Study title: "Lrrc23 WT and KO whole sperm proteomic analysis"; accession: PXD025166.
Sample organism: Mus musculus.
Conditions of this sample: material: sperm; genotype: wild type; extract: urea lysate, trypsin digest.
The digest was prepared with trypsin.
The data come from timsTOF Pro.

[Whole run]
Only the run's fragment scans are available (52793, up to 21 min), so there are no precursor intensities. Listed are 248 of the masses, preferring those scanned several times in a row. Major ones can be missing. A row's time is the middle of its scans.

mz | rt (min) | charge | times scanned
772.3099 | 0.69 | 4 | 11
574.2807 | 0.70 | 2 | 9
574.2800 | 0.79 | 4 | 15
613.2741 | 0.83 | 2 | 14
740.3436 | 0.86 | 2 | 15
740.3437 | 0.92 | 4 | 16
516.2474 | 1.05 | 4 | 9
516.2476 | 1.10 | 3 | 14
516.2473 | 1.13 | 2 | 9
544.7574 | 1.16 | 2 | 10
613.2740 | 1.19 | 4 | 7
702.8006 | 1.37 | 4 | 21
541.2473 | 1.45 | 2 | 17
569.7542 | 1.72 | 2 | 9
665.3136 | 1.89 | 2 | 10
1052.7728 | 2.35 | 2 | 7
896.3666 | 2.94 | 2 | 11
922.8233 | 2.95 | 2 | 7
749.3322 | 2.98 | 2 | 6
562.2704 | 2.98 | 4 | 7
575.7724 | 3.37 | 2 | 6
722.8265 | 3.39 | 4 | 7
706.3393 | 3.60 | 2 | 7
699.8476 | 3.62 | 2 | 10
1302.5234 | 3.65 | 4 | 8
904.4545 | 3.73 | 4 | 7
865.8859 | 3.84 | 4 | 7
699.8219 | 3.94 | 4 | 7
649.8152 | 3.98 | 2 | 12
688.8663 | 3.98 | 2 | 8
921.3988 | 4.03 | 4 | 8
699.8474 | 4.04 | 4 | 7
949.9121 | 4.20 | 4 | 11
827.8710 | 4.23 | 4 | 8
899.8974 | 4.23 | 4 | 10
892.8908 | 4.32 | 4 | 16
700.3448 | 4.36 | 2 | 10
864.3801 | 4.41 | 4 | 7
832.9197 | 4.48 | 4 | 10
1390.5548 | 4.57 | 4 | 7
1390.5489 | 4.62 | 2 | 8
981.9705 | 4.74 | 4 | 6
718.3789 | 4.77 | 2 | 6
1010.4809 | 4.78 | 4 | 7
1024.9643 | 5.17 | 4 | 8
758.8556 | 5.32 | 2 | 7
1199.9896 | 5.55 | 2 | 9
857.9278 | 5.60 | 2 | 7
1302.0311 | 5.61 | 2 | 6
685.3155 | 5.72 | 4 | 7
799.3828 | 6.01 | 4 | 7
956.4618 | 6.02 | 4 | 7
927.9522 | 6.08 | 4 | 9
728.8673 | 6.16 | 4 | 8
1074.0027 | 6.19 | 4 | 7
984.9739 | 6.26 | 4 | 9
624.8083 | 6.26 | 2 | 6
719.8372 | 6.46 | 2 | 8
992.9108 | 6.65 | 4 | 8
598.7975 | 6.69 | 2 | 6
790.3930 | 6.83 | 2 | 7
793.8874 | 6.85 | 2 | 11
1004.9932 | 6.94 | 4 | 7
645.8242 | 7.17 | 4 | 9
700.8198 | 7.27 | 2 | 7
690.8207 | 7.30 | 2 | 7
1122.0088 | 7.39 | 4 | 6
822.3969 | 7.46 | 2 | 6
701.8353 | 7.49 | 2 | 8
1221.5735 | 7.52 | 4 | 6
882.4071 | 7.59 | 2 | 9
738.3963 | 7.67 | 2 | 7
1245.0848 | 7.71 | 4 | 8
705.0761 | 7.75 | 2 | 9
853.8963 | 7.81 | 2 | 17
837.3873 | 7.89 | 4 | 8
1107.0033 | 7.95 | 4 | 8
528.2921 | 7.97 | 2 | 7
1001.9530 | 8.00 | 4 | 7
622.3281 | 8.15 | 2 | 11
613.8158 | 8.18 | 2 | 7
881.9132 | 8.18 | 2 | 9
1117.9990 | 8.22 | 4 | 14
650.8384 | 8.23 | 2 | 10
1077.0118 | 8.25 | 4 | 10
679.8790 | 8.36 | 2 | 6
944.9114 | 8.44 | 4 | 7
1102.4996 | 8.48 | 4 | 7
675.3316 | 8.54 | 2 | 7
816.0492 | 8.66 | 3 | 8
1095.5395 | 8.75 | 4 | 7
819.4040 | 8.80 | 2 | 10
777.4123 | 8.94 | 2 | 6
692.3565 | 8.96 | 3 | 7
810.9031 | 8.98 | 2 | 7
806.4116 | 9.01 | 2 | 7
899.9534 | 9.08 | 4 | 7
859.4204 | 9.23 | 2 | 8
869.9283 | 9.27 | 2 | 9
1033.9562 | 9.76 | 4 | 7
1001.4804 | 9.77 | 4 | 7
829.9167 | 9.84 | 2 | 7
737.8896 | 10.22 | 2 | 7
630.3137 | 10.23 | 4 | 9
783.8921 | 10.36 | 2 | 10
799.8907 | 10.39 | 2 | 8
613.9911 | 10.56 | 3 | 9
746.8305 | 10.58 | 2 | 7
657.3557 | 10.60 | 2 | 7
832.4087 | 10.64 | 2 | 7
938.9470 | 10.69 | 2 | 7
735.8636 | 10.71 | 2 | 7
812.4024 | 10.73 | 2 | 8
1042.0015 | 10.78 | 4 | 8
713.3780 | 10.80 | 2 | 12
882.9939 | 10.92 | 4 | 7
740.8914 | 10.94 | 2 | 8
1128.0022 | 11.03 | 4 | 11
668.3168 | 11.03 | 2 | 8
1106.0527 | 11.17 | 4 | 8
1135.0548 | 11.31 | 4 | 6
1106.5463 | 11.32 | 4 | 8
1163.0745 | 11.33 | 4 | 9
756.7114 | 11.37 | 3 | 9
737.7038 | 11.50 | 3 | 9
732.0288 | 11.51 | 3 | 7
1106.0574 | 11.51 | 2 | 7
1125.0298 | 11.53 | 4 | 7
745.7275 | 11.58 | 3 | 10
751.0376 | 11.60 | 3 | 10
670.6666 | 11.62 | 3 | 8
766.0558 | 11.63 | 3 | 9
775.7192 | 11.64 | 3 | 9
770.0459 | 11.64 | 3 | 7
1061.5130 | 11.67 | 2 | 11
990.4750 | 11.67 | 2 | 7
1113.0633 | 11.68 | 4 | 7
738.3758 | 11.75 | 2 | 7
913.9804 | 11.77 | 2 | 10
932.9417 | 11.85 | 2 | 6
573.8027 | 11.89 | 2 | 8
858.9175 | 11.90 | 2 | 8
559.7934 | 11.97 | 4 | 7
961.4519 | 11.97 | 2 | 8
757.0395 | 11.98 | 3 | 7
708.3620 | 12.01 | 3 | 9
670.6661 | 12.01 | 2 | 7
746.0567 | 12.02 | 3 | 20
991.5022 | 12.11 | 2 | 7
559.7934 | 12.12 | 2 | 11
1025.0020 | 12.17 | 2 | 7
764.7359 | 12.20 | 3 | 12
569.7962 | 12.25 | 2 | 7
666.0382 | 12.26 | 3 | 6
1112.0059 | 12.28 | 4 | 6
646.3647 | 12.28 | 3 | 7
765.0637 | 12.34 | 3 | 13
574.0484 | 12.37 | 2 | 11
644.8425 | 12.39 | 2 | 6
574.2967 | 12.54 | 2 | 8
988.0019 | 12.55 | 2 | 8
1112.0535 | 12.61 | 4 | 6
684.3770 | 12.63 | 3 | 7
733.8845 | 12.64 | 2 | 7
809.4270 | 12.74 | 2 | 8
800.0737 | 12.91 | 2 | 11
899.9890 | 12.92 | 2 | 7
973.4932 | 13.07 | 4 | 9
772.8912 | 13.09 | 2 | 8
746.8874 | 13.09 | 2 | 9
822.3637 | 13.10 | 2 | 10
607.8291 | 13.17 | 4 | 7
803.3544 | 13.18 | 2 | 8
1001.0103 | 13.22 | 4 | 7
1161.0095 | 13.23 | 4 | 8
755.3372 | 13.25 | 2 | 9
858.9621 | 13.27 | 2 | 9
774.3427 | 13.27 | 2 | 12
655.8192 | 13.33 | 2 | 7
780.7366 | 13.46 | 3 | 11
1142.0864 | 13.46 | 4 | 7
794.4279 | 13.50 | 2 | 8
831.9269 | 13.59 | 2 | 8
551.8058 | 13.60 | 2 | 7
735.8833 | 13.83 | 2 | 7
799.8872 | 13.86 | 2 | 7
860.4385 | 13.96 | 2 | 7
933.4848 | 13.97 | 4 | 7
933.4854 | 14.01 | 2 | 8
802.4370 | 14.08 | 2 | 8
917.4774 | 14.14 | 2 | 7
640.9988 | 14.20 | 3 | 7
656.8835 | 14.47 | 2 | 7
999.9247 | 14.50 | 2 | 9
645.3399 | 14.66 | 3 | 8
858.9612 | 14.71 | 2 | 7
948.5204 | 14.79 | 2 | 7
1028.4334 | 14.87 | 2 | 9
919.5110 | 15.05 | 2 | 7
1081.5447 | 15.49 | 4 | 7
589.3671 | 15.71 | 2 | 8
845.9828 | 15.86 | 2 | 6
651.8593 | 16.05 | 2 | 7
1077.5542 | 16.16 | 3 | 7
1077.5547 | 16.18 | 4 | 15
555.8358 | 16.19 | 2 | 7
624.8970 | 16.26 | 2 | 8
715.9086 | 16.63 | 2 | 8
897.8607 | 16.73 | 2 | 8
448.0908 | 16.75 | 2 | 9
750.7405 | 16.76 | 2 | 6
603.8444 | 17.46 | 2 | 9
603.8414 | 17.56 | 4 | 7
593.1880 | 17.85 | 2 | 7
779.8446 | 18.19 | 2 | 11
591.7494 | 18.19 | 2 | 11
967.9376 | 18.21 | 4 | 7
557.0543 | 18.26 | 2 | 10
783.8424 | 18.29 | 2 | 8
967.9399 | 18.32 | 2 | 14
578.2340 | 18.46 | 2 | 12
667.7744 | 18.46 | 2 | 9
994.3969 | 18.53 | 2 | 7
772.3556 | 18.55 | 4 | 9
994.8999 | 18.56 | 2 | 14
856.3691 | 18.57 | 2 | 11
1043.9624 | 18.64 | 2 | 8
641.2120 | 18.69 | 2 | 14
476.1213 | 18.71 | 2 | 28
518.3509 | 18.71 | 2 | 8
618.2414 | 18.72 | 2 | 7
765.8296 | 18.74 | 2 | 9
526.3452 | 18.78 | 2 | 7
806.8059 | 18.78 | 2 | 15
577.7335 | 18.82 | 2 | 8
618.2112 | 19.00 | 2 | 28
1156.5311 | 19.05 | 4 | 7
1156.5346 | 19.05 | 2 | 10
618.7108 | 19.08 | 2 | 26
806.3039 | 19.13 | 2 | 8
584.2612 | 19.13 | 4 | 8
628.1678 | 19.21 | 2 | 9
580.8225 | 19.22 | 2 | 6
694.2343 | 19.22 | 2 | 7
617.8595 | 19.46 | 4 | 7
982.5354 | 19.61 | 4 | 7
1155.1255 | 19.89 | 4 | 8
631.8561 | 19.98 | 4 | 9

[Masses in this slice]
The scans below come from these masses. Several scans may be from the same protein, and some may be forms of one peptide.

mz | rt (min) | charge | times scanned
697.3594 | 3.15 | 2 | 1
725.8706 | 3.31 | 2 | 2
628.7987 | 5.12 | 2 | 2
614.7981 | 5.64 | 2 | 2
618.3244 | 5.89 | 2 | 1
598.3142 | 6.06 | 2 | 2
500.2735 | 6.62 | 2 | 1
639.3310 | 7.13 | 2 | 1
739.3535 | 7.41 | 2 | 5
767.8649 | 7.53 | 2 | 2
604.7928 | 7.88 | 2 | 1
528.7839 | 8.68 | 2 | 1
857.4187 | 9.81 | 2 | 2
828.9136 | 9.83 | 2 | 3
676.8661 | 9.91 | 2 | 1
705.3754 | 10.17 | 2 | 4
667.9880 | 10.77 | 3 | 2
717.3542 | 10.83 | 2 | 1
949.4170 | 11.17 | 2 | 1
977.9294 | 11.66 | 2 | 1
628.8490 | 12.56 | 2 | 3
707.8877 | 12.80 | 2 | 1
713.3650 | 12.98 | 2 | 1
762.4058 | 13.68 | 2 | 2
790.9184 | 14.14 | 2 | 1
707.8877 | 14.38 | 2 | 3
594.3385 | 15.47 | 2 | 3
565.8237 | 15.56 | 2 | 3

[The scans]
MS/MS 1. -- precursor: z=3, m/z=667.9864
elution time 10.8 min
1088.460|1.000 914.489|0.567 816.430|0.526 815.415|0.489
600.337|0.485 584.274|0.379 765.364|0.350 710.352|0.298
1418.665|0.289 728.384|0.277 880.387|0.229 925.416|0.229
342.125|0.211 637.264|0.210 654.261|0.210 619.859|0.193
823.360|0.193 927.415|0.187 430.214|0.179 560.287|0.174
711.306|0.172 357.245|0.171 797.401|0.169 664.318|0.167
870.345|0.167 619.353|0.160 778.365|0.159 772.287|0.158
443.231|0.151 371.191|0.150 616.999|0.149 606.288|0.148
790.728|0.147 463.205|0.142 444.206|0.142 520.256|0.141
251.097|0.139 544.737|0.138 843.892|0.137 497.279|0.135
Fragment assignments: y3 357.245; y5 600.337; y6 728.384; y7 815.415; y8 914.489; y12 1418.665; y13 2+ 778.365; b4 584.274; b7 925.416; b7 2+ 463.205; b8 1088.460; b8 2+ 544.737; b13 2+ 823.360; y7-H2O 797.401; internal-PED 342.125
Rank 1: (+57.02)-FLEHPEDYVSQNEPLK (about even, 55%) or FLE(+57.02)HPEDYVSQNEPLK (less likely, 10%)
Too few site-determining ions to place the modification firmly.
From: Adenylate kinase 9 (Ak9, G3UYQ4), if the peptide is right

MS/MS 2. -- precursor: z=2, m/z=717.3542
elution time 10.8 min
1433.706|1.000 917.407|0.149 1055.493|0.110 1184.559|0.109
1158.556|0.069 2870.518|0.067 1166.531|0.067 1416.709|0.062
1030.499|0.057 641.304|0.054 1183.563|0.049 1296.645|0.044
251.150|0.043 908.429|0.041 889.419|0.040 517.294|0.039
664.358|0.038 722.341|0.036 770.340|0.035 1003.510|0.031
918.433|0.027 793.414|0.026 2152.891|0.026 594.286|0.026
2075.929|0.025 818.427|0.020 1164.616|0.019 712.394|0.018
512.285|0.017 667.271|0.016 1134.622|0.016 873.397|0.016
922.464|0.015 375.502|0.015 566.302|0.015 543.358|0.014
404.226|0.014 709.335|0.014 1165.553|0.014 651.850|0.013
Fragment assignments: y4 517.294; y5 664.358; y6 793.414; y7 908.429; y8 1055.493; y9 1183.563; y10 1296.645; b2 251.150; b5 641.304; b6 770.340; b7 917.407; b8 1030.499; b9 1158.556; y9-H2O 1165.553; y9-NH3 1166.531; a7 889.419; precursor 1433.706
Rank 1: HIQFDEFLQEK (almost certain, 99%)
From: Adenylate kinase 9 (Ak9, G3UYQ4)

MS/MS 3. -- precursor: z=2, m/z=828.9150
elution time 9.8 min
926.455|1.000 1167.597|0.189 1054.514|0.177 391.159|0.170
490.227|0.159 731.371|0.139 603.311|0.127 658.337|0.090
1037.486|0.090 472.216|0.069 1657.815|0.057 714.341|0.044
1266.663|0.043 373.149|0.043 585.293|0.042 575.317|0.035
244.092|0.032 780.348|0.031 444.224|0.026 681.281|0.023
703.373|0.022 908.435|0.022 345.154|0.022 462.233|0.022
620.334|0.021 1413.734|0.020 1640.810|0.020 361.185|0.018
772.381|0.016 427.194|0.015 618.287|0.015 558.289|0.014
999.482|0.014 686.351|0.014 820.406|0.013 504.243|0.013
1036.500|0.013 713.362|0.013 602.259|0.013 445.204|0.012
Fragment assignments: y6 658.337; y7 772.381; y9 926.455; y10 1054.514; y11 1167.597; y12 1266.663; y13 1413.734; b2 244.092; b3 391.159; b4 490.227; b5 603.311; b6 731.371; b9 999.482; y10-H2O 1036.500; y10-NH3 1037.486; b3-H2O 373.149; b4-H2O 472.216; b6-H2O 713.362; b6-NH3 714.341; a4 462.233; a5 575.317; a6 703.373; precursor-NH3 2+ 820.406; internal-NFV 361.185
Rank 1: ENFVLQPGNPDEAVK (almost certain, 99%)
From: Adenylate kinase 9 (Ak9, G3UYQ4)

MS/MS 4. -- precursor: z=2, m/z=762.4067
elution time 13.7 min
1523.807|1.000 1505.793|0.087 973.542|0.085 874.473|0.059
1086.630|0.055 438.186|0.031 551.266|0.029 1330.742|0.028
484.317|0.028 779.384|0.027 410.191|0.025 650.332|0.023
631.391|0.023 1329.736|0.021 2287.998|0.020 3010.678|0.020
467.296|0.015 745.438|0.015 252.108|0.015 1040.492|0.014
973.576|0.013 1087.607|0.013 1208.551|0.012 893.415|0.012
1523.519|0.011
Fragment assignments: y4 484.317; y5 631.391; y6 745.438; y7 874.473; y8 973.542; y9 1086.630; y11 1329.736; b3 252.108; b4 438.186; b5 551.266; b6 650.332; b7 779.384; b8 893.415; b9 1040.492; y4-NH3 467.296; a4 410.191; precursor 1523.807; y11 isotope 1330.742
Rank 1: HGGWIVENFPLVR (almost certain, 99%)
From: Adenylate kinase 9 (Ak9, G3UYQ4)

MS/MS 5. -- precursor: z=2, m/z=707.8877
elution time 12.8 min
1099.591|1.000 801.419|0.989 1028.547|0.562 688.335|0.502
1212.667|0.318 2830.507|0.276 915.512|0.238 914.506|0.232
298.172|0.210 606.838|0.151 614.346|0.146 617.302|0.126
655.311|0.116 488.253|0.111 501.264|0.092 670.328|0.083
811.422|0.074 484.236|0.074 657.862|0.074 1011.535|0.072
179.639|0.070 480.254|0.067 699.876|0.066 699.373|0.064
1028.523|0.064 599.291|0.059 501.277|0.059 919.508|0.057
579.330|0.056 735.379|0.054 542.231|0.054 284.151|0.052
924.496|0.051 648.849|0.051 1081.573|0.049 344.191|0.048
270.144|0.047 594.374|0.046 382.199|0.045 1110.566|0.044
Fragment assignments: y3 488.253; y4 617.302; y5 688.335; y6 801.419; y7 914.506; y8 1028.547; y9 1099.591; y10 1212.667; y10 2+ 606.838; b5 501.264; b6 614.346; y4-H2O 599.291; y5-H2O 670.328; y9-H2O 1081.573; y11-NH3 2+ 648.849; b3-H2O 298.172; b5-NH3 484.236; precursor-NH3 2+ 699.373; internal-AEH(+57.02)F 542.231; precursor-NH3 2+ isotope 699.876; y7 isotope 915.512
Rank 1: TTLANLIAEH(+57.02)FK (more likely than not, 70%)
From: Adenylate kinase 9 (Ak9, G3UYQ4), if the peptide is right

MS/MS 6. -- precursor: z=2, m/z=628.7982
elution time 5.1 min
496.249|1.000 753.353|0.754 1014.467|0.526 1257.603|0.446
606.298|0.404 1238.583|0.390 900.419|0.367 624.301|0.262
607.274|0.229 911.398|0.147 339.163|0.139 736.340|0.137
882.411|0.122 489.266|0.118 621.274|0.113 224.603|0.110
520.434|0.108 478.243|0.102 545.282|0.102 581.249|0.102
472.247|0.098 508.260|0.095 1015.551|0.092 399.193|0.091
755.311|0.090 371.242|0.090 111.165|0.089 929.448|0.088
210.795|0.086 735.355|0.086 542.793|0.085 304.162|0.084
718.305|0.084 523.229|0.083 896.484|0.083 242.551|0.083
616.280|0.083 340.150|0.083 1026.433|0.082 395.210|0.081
Fragment assignments: y3 399.193; y4 496.249; y5 624.301; y6 753.353; y7 900.419; y8 1014.467; y4-H2O 478.243; y5-H2O 606.298; y5-NH3 607.274; y6-H2O 735.355; y6-NH3 736.340; y7-H2O 882.411; b3-H2O 339.163; b3-NH3 340.150
Rank 1: ELNFEQPHDK (almost certain, 99%)
From: Adenylate kinase 9 (Ak9, G3UYQ4)

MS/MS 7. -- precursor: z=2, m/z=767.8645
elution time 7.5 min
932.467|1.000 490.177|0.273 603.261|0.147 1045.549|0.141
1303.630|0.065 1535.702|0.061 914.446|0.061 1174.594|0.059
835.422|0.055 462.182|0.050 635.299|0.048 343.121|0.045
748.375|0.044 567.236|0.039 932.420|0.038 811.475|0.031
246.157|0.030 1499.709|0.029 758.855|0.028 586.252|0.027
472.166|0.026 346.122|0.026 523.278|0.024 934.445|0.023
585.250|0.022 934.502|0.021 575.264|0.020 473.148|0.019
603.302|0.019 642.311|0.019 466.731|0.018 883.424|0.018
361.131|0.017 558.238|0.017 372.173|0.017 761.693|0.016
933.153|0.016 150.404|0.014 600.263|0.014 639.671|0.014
Fragment assignments: y6 635.299; y7 748.375; y8 835.422; y9 932.467; y9 2+ 466.731; y10 1045.549; y10 2+ 523.278; y11 1174.594; y12 1303.630; b3 361.131; b4 490.177; b5 603.261; y9-H2O 914.446; b3-H2O 343.121; b4-H2O 472.166; b5-H2O 585.250; a4 462.182; a5 575.264; precursor-H2O 2+ 758.855; internal-SEE 346.122; internal-EEL 372.173; internal-PSLENT 642.311
Rank 1: (+57.02)-SSEELPSLENTGSK (about even, 60%)
From: Adenylate kinase 9 (Ak9, G3UYQ4), if the peptide is right

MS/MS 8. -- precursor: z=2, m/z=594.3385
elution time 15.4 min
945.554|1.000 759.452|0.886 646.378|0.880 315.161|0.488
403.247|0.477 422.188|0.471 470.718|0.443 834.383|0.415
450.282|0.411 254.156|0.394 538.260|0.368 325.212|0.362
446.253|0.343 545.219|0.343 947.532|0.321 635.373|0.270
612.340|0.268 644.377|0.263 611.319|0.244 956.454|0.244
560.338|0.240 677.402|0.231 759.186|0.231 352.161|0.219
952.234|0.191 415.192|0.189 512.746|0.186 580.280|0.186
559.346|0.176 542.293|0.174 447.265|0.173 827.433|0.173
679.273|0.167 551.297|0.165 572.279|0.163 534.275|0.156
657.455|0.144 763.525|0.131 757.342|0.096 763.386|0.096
Fragment assignments: y3 446.253; y4 559.346; y5 646.378; y6 759.452; y7 945.554; b4 542.293; y2-H2O 315.161; b5-H2O 611.319
Rank 1: ELWLSLIE(+57.02)K (more likely than not, 65%) or ELWLSLIEK(+57.02) (less likely, 5%)
Too few site-determining ions to place the modification firmly.
From: Adenylate kinase 9 (Ak9, G3UYQ4), if the peptide is right

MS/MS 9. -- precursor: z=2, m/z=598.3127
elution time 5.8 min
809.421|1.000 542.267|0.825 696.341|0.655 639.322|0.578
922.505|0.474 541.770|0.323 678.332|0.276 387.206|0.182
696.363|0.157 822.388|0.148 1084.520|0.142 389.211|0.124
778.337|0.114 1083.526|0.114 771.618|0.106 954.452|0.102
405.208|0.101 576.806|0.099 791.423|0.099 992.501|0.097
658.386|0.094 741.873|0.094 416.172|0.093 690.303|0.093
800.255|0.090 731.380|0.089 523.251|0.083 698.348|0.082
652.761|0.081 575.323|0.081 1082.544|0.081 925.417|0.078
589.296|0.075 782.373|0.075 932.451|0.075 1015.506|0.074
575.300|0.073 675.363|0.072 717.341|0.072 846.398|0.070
Fragment assignments: y5 542.267; y6 639.322; y7 696.341; y8 809.421; y9 922.505; y10 1082.544; y10 2+ 541.770; b3 387.206; b9 992.501; y7-H2O 678.332; y8-H2O 791.423
Rank 1: IC(+57.02)LLGPH(+57.02)GSGK (less likely, 25%) or IC(+57.02)LLGPHGSGK(+57.02) (less likely, 20%)
Too few site-determining ions to place the modification firmly.
From: Adenylate kinase 9 (Ak9, G3UYQ4), if the peptide is right

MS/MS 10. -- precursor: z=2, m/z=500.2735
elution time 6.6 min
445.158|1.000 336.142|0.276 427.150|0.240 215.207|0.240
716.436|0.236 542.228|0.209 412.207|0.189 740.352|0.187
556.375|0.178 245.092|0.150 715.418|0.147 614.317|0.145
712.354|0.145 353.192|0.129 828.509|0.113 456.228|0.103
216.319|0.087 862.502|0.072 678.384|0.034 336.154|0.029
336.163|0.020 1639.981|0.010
Fragment assignments: y6 715.418; y7 862.502; b3 445.158; b4 542.228; b6 740.352; b3-H2O 427.150; internal-C(+57.02)PVV 456.228
Rank 1: HFC(+57.02)PVVLK (almost certain, 99%)
From: Adenylate kinase 9 (Ak9, G3UYQ4)

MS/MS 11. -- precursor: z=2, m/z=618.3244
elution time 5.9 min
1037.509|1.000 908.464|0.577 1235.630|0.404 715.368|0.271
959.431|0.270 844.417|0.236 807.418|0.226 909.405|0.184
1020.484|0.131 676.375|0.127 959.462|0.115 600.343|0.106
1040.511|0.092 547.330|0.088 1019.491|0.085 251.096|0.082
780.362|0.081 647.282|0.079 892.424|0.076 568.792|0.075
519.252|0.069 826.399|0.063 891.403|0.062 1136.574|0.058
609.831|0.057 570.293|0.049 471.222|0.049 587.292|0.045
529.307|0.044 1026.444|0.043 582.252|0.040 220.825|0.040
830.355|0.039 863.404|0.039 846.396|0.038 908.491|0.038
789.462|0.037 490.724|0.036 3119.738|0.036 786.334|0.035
Fragment assignments: y4 547.330; y5 676.375; y6 807.418; y7 908.464; y8 1037.509; y8 2+ 519.252; y9 1136.574; y9 2+ 568.792; y8-H2O 1019.491; y8-NH3 1020.484
Rank 1: VVETMERPFK (almost certain, 99%)
From: Adenylate kinase 9 (Ak9, G3UYQ4)

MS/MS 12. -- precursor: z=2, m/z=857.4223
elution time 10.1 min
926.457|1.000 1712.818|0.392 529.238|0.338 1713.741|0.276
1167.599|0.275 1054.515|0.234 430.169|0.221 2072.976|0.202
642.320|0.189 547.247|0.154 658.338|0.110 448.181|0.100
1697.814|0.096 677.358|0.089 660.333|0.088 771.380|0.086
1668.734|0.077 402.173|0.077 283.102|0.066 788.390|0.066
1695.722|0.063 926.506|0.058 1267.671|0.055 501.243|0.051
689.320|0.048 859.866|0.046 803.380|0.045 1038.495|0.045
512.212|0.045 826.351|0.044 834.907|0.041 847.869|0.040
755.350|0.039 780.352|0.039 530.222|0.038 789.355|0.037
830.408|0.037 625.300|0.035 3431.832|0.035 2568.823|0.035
Fragment assignments: y6 658.338; y9 926.457; y10 1054.515; y11 1167.599; b3 448.181; b4 547.247; b5 660.333; b6 788.390; y7-NH3 755.350; b2-H2O 283.102; b3-H2O 430.169; b4-H2O 529.238; b4-NH3 530.222; b5-H2O 642.320; b9-H2O 1038.495
Rank 1: E(+57.02)NFVLQPGNPDEAVK (less likely, 25%) or (+57.02)-ENFVLQPGNPDEAVK (less likely, 5%)
Too few site-determining ions to place the modification firmly.
From: Adenylate kinase 9 (Ak9, G3UYQ4), if the peptide is right

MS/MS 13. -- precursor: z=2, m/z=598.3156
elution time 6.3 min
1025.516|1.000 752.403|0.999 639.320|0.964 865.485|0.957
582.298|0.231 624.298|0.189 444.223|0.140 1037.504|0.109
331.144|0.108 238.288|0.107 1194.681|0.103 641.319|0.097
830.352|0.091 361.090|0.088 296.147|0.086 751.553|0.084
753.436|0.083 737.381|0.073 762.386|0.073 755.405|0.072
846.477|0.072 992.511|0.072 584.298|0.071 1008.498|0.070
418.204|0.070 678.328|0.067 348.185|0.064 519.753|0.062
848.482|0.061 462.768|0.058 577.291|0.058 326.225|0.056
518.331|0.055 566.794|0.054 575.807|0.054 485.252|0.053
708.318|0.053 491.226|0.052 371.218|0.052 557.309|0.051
Fragment assignments: y4 348.185; y6 582.298; y7 639.320; y8 752.403; y9 865.485; y10 1025.516; b2 331.144; b3 444.223; b4 557.309; y10-NH3 1008.498
Rank 1: (+57.02)-IC(+57.02)LLGPHGSGK (more likely than not, 80%)
From: Adenylate kinase 9 (Ak9, G3UYQ4), if the peptide is right

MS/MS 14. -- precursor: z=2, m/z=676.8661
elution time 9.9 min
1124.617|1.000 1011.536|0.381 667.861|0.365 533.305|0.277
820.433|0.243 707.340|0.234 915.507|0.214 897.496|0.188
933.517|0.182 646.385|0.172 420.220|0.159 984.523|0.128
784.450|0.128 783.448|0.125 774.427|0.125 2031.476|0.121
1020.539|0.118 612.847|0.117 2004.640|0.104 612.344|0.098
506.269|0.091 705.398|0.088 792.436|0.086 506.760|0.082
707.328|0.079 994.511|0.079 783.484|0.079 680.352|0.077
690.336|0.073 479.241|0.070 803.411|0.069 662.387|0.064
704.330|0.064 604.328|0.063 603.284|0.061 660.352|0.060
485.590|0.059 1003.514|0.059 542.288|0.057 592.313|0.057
Fragment assignments: y3 420.220; y4 533.305; y5 646.385; y6 783.448; y7 897.496; y8 1011.536; y8 2+ 506.269; y9 1124.617; y10 2+ 612.344; b6 707.340; b7 820.433; b8 933.517; b9 1020.539; y8-NH3 994.511; b7-NH3 803.411; b8-H2O 915.507; b9-NH3 1003.514; a7 792.436; precursor-H2O 2+ 667.861; y10 2+ isotope 612.847; y6 isotope 784.450
Rank 1: EVLNNHILSWK (almost certain, 99%)
From: Adenylate kinase 9 (Ak9, G3UYQ4)

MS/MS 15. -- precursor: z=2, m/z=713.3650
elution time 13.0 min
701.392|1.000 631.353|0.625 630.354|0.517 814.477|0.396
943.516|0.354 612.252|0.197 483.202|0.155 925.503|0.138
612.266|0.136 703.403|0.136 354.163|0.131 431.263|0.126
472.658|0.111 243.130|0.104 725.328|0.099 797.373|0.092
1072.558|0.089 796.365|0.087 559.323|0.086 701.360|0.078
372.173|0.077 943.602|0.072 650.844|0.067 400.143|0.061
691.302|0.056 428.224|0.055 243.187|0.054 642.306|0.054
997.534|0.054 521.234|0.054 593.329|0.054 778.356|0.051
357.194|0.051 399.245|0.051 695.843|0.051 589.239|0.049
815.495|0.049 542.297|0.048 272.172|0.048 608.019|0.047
Fragment assignments: y4 431.263; y5 559.323; y6 630.354; y7 701.392; y8 814.477; y9 943.516; y10 1072.558; y11 2+ 593.329; b3 354.163; b4 483.202; b5 612.252; b6 725.328; b7 796.365; y5-NH3 542.297; y9-H2O 925.503; b7-H2O 778.356; internal-ELE 372.173
Rank 1: (-17.03)-QELEELAAQANVK (almost certain, 99%)
From: Adenylate kinase 9 (Ak9, G3UYQ4)

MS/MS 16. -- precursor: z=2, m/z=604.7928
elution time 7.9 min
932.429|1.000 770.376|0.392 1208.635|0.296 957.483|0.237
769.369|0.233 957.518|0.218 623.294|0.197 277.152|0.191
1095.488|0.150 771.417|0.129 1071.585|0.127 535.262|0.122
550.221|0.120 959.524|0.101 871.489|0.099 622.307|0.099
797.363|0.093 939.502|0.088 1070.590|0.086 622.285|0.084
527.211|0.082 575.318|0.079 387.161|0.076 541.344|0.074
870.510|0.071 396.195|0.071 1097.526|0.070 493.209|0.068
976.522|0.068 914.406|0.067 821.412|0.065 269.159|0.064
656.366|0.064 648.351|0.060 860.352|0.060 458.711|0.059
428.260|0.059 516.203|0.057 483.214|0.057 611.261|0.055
Fragment assignments: y5 535.262; y6 622.307; y7 769.369; y8 932.429; y9 1095.488; b2 277.152; y8-H2O 914.406
Rank 1: IYYFSSTEAK (almost certain, 99%)
From: Adenylate kinase 9 (Ak9, G3UYQ4)

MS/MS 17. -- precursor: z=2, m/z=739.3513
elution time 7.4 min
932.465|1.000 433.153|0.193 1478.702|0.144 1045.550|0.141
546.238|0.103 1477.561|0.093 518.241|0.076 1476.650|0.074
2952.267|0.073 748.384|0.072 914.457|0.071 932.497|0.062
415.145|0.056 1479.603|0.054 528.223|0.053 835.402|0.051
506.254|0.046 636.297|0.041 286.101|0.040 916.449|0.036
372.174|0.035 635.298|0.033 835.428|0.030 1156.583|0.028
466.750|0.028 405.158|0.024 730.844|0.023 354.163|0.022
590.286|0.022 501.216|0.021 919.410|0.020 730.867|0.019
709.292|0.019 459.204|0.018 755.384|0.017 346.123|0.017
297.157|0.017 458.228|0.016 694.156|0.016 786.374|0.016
Fragment assignments: y5 506.254; y6 635.298; y7 748.384; y9 932.465; y10 1045.550; b4 433.153; b5 546.238; y9-H2O 914.457; y9-NH3 2+ 458.228; y11-H2O 1156.583; b3-H2O 286.101; b4-H2O 415.145; b5-H2O 528.223; a4 405.158; a5 518.241; precursor-NH3 2+ 730.844; internal-SEE 346.123; internal-EEL-H2O 354.163; internal-EEL 372.174; internal-SEEL 459.204
Rank 1: SSEELPSLENTGSK (highly likely, 90%)
From: Adenylate kinase 9 (Ak9, G3UYQ4)

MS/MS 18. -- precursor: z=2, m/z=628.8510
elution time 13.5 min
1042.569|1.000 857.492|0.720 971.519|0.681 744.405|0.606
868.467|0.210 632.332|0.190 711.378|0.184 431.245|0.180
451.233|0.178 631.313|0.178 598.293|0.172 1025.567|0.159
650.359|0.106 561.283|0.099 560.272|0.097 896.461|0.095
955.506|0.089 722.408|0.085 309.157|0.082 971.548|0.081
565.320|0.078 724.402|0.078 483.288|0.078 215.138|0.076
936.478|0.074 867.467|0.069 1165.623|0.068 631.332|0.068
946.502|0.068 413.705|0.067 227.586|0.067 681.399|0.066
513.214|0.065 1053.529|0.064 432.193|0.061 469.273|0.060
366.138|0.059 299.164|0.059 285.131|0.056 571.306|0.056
Fragment assignments: y3 431.245; y4 560.272; y5 631.313; y6 744.405; y7 857.492; y8 971.519; y9 1042.569; b2 215.138; b9-NH3 946.502
Rank 1: TLANLIAEHFK (almost certain, 99%)
From: Adenylate kinase 9 (Ak9, G3UYQ4)

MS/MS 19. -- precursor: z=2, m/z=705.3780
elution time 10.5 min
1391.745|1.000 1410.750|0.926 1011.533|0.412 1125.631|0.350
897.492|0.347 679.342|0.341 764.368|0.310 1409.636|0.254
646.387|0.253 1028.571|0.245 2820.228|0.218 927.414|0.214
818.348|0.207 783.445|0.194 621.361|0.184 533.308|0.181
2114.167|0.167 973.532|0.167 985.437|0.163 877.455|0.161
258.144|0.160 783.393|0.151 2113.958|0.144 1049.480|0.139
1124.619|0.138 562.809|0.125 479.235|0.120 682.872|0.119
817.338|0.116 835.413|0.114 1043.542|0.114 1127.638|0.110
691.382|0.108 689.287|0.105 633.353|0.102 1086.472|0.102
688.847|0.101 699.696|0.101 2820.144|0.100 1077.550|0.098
Compared with scan 14, this peptide measures about 57.02 Da heavier. Shared peaks include that scan's y4, y5, y6, y7, y8 and y9. Shifted by that mass: scan 14's b6 to 764.368, b7 to 877.455, b9 to 1077.550.
Fragment assignments: y4 533.308; y5 646.387; y6 783.445; y7 897.492; y8 1011.533; y9 1124.619; y9 2+ 562.809; b6 764.368; b7 877.455; b9 1077.550; a2 258.144; internal-LNNH 479.235
Rank 1: (+57.02)-EVLNNHILSWK (more likely than not, 65%) or E(+57.02)VLNNHILSWK (less likely, 10%)
Too few site-determining ions to place the modification firmly.
From: Adenylate kinase 9 (Ak9, G3UYQ4), if the peptide is right

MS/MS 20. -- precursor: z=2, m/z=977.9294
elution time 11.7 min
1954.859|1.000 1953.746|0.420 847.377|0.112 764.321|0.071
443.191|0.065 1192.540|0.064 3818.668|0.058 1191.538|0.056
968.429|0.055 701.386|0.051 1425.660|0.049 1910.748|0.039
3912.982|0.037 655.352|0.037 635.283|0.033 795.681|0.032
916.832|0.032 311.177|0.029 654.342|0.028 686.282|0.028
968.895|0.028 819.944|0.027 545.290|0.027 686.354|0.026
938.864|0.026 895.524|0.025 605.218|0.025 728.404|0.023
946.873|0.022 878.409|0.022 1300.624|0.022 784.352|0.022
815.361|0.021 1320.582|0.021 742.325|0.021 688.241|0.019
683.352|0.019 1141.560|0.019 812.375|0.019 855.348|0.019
Fragment assignments: y10 1191.538; y11 1320.582; y14 2+ 847.377; b5 635.283; b6 764.321; precursor 1954.859; y10 isotope 1192.540
Rank 1: (+57.02)-FGPEFEDDSEEEQLVK (less likely, 35%)
From: Adenylate kinase 9 (Ak9, G3UYQ4), if the peptide is right

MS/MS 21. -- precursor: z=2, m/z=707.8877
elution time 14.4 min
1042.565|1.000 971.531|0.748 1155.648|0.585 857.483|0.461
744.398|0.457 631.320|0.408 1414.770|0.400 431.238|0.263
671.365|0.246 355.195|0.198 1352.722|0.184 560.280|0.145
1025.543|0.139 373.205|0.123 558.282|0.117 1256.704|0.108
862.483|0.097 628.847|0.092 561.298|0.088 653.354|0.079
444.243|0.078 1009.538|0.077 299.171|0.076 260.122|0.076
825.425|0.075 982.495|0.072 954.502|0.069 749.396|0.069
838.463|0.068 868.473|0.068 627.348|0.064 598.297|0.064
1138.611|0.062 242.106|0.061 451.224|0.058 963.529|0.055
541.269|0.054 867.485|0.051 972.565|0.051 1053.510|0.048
Compared with scan 18, this peptide measures about 158.07 Da heavier. Recurring here: that scan's y3, y4, y5, y6, y7, y8 and y9. Shifted by that mass: that scan's b2 to 373.205 (b3 here).
Fragment assignments: y3 431.238; y4 560.280; y5 631.320; y6 744.398; y7 857.483; y8 971.531; y9 1042.565; y10 1155.648; y11 1256.704; y11 2+ 628.847; b2 260.122; b3 373.205; b4 444.243; b5 558.282; b6 671.365; b10 2+ 561.298; y8-NH3 954.502; y9-NH3 1025.543; y10-NH3 1138.611; b3-H2O 355.195; b6-H2O 653.354; b8-NH3 838.463; precursor 1414.770; internal-LAN 299.171; internal-IAEH 451.224
Rank 1: (+57.02)-TTLANLIAEHFK (more likely than not, 80%)
From: Adenylate kinase 9 (Ak9, G3UYQ4), if the peptide is right

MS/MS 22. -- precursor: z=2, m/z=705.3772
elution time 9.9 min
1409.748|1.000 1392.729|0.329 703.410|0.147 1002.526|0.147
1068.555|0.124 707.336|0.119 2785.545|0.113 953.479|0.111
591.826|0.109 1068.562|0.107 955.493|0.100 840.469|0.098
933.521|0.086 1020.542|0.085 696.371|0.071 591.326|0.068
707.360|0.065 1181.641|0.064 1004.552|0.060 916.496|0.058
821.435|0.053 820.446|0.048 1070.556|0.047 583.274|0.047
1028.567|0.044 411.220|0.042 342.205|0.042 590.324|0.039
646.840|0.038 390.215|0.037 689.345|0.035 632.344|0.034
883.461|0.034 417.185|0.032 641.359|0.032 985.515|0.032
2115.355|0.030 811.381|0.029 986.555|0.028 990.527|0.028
Fragment assignments: none made
Rank 1: no confident match

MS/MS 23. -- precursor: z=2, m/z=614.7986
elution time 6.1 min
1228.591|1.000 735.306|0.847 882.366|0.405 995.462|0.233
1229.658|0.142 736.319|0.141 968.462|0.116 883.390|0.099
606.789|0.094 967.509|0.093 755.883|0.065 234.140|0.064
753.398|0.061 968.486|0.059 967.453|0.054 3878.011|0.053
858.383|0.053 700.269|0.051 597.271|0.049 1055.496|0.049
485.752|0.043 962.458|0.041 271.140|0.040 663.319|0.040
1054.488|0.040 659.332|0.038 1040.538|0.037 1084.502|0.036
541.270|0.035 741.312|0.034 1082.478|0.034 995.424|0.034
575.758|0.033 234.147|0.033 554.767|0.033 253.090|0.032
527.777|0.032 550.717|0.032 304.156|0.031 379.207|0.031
Fragment assignments: y2 234.147; b5 735.306; b6 882.366; b7 995.462; b8 1082.478; y8-H2O 1054.488; precursor 1228.591; y8-H2O isotope 1055.496
Rank 1: REYND(+57.02)FLSK (less likely, 20%) or RE(+57.02)YNDFLSK (less likely, 15%) or (+57.02)-REYNDFLSK (less likely, 5%)
Too few site-determining ions to place the modification firmly.
From: Adenylate kinase 9 (Ak9, G3UYQ4), if the peptide is right

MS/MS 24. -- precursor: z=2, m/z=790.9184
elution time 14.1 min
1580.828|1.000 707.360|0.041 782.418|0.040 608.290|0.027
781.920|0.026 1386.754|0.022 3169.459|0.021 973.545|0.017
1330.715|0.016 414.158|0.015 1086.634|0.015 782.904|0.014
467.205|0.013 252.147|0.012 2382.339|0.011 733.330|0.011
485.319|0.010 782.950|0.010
Fragment assignments: y8 973.545; y9 1086.634; y12 1386.754; b5 608.290; b6 707.360; b8-NH3 2+ 467.205; precursor-H2O 2+ 781.920; precursor-NH3 2+ 782.418; precursor 1580.828
Rank 1: (+57.02)-HGGWIVENFPLVR (less likely, 30%) or H(+57.02)GGWIVENFPLVR (less likely, 10%)
Too few site-determining ions to place the modification firmly.
From: Adenylate kinase 9 (Ak9, G3UYQ4), if the peptide is right

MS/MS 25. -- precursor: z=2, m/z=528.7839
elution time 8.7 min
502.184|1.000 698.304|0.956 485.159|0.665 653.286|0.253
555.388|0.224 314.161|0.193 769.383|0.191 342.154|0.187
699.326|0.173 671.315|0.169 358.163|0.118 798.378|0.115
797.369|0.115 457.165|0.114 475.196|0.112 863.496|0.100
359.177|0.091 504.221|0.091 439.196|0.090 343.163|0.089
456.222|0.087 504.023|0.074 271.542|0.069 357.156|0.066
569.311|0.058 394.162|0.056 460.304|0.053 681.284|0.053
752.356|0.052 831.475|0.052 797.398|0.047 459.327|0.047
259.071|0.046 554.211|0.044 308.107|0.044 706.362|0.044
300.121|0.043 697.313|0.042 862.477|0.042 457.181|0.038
Fragment assignments: y5 555.388; y7 862.477; b2 342.154; b3 502.184; b4 2+ 300.121; b5 698.304; b6 797.369; a2 314.161; internal-FC(+57.02) 308.107; internal-C(+57.02)PV 357.156; internal-C(+57.02)PVV 456.222; internal-FC(+57.02)PV 504.221; b6 isotope 798.378
Rank 1: (+57.02)-HFC(+57.02)PVVLK (more likely than not, 70%) or H(+57.02)FC(+57.02)PVVLK (less likely, 15%)
Too few site-determining ions to place the modification firmly.
From: Adenylate kinase 9 (Ak9, G3UYQ4)

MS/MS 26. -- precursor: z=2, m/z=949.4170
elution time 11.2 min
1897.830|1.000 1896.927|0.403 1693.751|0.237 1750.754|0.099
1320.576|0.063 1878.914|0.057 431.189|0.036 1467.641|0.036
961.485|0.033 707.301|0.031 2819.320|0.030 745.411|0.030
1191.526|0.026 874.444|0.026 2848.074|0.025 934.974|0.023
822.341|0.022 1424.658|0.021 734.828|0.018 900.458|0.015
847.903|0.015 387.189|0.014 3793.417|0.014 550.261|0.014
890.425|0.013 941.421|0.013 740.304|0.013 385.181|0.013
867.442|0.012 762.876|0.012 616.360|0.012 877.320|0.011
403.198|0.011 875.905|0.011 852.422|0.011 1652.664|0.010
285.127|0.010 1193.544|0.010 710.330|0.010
Fragment assignments: y5 616.360; y6 745.411; y7 874.444; y8 961.485; y10 1191.526; y11 1320.576; y12 1467.641; y14 1693.751; y15 1750.754; b4 431.189; b6 707.301; b7 822.341; b14 1652.664; a4 403.198; precursor 1897.830
Rank 1: FGPEFEDDSEEEQLVK (almost certain, 99%)
From: Adenylate kinase 9 (Ak9, G3UYQ4)

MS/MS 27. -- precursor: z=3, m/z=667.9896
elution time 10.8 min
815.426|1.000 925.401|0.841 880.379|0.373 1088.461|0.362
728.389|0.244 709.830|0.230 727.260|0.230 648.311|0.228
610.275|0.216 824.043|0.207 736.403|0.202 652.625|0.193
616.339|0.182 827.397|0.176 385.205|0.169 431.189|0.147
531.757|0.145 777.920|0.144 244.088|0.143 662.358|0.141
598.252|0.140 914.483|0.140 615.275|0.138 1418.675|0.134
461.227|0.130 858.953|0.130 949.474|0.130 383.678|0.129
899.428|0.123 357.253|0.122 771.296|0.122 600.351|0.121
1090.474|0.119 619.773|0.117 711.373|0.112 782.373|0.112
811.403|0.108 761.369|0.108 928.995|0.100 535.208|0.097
Fragment assignments: y3 357.253; y6 728.389; y7 815.426; y8 914.483; y12 1418.675; y12 2+ 709.830; y15 2+ 899.428; b7 925.401; b8 1088.461; y6-NH3 711.373
Rank 1: (+57.02)-FLEHPEDYVSQNEPLK (less likely, 35%)
From: Adenylate kinase 9 (Ak9, G3UYQ4), if the peptide is right

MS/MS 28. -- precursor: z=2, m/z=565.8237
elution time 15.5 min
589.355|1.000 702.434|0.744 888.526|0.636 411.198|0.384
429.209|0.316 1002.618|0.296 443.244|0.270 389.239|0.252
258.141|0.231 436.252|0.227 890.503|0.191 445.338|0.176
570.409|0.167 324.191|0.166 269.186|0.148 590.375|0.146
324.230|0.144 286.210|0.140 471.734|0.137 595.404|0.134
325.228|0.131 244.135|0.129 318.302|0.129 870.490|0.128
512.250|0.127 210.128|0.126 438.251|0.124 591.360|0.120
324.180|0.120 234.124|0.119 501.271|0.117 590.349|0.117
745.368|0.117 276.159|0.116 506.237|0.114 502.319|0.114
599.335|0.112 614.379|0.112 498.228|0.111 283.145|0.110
Fragment assignments: y2 276.159; y3 389.239; y4 502.319; y5 589.355; y6 702.434; y7 888.526; b3 429.209; y2-H2O 258.141; y7-NH3 2+ 436.252; b3-H2O 411.198
Rank 1: ELWLSLIEK (almost certain, 99%)
From: Adenylate kinase 9 (Ak9, G3UYQ4)

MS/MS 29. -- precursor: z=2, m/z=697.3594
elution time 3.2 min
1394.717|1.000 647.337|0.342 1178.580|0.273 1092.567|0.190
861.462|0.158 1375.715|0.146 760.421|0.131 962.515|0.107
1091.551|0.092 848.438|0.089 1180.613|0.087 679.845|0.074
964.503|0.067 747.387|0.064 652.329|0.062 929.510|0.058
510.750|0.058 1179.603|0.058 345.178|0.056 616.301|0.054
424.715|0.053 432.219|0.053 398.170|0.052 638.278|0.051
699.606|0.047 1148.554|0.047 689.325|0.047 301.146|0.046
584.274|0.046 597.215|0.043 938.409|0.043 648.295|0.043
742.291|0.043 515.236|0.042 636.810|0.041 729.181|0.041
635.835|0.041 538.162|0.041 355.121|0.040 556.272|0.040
Fragment assignments: y6 647.337; y7 760.421; y8 861.462; y9 962.515; y10 1091.551; y11 1178.580; b7 747.387; b8 848.438; b8 2+ 424.715; b10 2+ 510.750; b11 1148.554; b5-H2O 515.236; b6-H2O 616.301; internal-KSE 345.178
Rank 1: SKSETTITGDQVK (almost certain, 99%)
From: Adenylate kinase 9 (Ak9, G3UYQ4)

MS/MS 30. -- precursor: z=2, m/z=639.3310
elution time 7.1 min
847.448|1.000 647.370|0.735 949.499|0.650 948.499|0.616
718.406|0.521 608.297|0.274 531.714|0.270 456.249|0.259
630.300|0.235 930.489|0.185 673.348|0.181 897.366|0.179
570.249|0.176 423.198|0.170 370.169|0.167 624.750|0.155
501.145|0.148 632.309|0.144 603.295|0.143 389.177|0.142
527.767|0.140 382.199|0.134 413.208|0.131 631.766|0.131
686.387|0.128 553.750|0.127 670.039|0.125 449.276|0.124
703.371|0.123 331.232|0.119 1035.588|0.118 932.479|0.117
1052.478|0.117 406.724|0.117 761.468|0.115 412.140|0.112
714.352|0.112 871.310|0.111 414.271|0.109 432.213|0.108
Fragment assignments: y3 331.232; y6 647.370; y7 718.406; y8 847.448; y9 948.499; y4-H2O 414.271; y9-H2O 930.489; y9 isotope 949.499
Rank 1: DTITEATNTAIK (highly likely, 90%)
From: Adenylate kinase 9 (Ak9, G3UYQ4)

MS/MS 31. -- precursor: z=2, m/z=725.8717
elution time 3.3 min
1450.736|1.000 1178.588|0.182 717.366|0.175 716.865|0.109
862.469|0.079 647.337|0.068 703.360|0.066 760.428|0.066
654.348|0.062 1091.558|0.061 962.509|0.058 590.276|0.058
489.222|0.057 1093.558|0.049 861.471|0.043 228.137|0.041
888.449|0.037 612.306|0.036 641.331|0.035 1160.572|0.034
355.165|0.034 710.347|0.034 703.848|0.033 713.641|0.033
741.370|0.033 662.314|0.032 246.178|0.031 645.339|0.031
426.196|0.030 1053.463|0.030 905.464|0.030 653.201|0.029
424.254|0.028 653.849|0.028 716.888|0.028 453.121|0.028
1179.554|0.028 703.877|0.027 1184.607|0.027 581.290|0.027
Relative to scan 29, the neutral mass is about 57.02 Da heavier. Shared peaks include that scan's y6, y7, y8, y9, y10 and y11. Moved by the same mass: that scan's b8 to 905.464.
Fragment assignments: y2 246.178; y6 647.337; y7 760.428; y8 861.471; y9 962.509; y10 1091.558; y11 1178.588; y12 2+ 653.849; b4 489.222; b5 590.276; b8 905.464; y11-H2O 1160.572; y11-NH3 2+ 581.290; y12-NH3 2+ 645.339; precursor-H2O 2+ 716.865; precursor-NH3 2+ 717.366; precursor 1450.736
Rank 1: (+57.02)-SKSETTITGDQVK (highly likely, 85%)
From: Adenylate kinase 9 (Ak9, G3UYQ4)

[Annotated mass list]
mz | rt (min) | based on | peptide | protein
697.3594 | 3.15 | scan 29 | SKSETTITGDQVK | Ak9
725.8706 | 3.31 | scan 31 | (+57.02)-SKSETTITGDQVK | Ak9
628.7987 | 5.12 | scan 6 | ELNFEQPHDK | Ak9
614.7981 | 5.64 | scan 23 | REYND(+57.02)FLSK (only a guess) | Ak9, if the peptide is right
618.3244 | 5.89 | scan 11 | VVETMERPFK | Ak9
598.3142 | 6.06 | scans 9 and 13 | (+57.02)-IC(+57.02)LLGPHGSGK (uncertain) | Ak9, if the peptide is right
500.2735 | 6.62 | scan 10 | HFC(+57.02)PVVLK | Ak9
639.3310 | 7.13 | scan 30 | DTITEATNTAIK | Ak9
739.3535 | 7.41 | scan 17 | SSEELPSLENTGSK | Ak9
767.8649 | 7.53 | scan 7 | (+57.02)-SSEELPSLENTGSK (uncertain) | Ak9, if the peptide is right
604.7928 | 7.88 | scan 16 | IYYFSSTEAK | Ak9
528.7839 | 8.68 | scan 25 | (+57.02)-HFC(+57.02)PVVLK (site uncertain) | Ak9
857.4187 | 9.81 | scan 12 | E(+57.02)NFVLQPGNPDEAVK (only a guess) | Ak9, if the peptide is right
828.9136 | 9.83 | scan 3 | ENFVLQPGNPDEAVK | Ak9
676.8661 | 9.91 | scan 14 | EVLNNHILSWK | Ak9
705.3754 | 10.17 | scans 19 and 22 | (+57.02)-EVLNNHILSWK (uncertain) | Ak9, if the peptide is right
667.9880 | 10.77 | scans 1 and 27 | (+57.02)-FLEHPEDYVSQNEPLK (uncertain) | Ak9, if the peptide is right
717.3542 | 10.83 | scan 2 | HIQFDEFLQEK | Ak9
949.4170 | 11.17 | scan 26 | FGPEFEDDSEEEQLVK | Ak9
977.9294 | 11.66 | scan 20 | (+57.02)-FGPEFEDDSEEEQLVK (only a guess) | Ak9, if the peptide is right
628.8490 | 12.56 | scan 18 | TLANLIAEHFK | Ak9
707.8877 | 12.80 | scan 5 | TTLANLIAEH(+57.02)FK (uncertain) | Ak9, if the peptide is right
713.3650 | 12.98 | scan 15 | (-17.03)-QELEELAAQANVK | Ak9
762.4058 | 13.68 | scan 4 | HGGWIVENFPLVR | Ak9
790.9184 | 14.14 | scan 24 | (+57.02)-HGGWIVENFPLVR (only a guess) | Ak9, if the peptide is right
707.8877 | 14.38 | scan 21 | (+57.02)-TTLANLIAEHFK (uncertain) | Ak9, if the peptide is right
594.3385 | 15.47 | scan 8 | ELWLSLIE(+57.02)K (uncertain) | Ak9, if the peptide is right
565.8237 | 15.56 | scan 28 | ELWLSLIEK | Ak9

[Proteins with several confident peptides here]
- Scans 2, 3, 4, 6, 10, 11, 14, 15, 16, 17, 18, 25, 26, 28, 29, 30 and 31: 15 peptides of Adenylate kinase 9 (Ak9, G3UYQ4). These scans cover residues 407-417, 441-452, 491-504, 516-528, 559-568, 593-614, 815-825, 855-864, 918-940, 945-954, 1003-1013 and 1022-1050 of its 1894 residues. Scans 1, 5, 7, 8, 9, 12, 13, 19, 20, 21, 23, 24 and 27 may belong here too.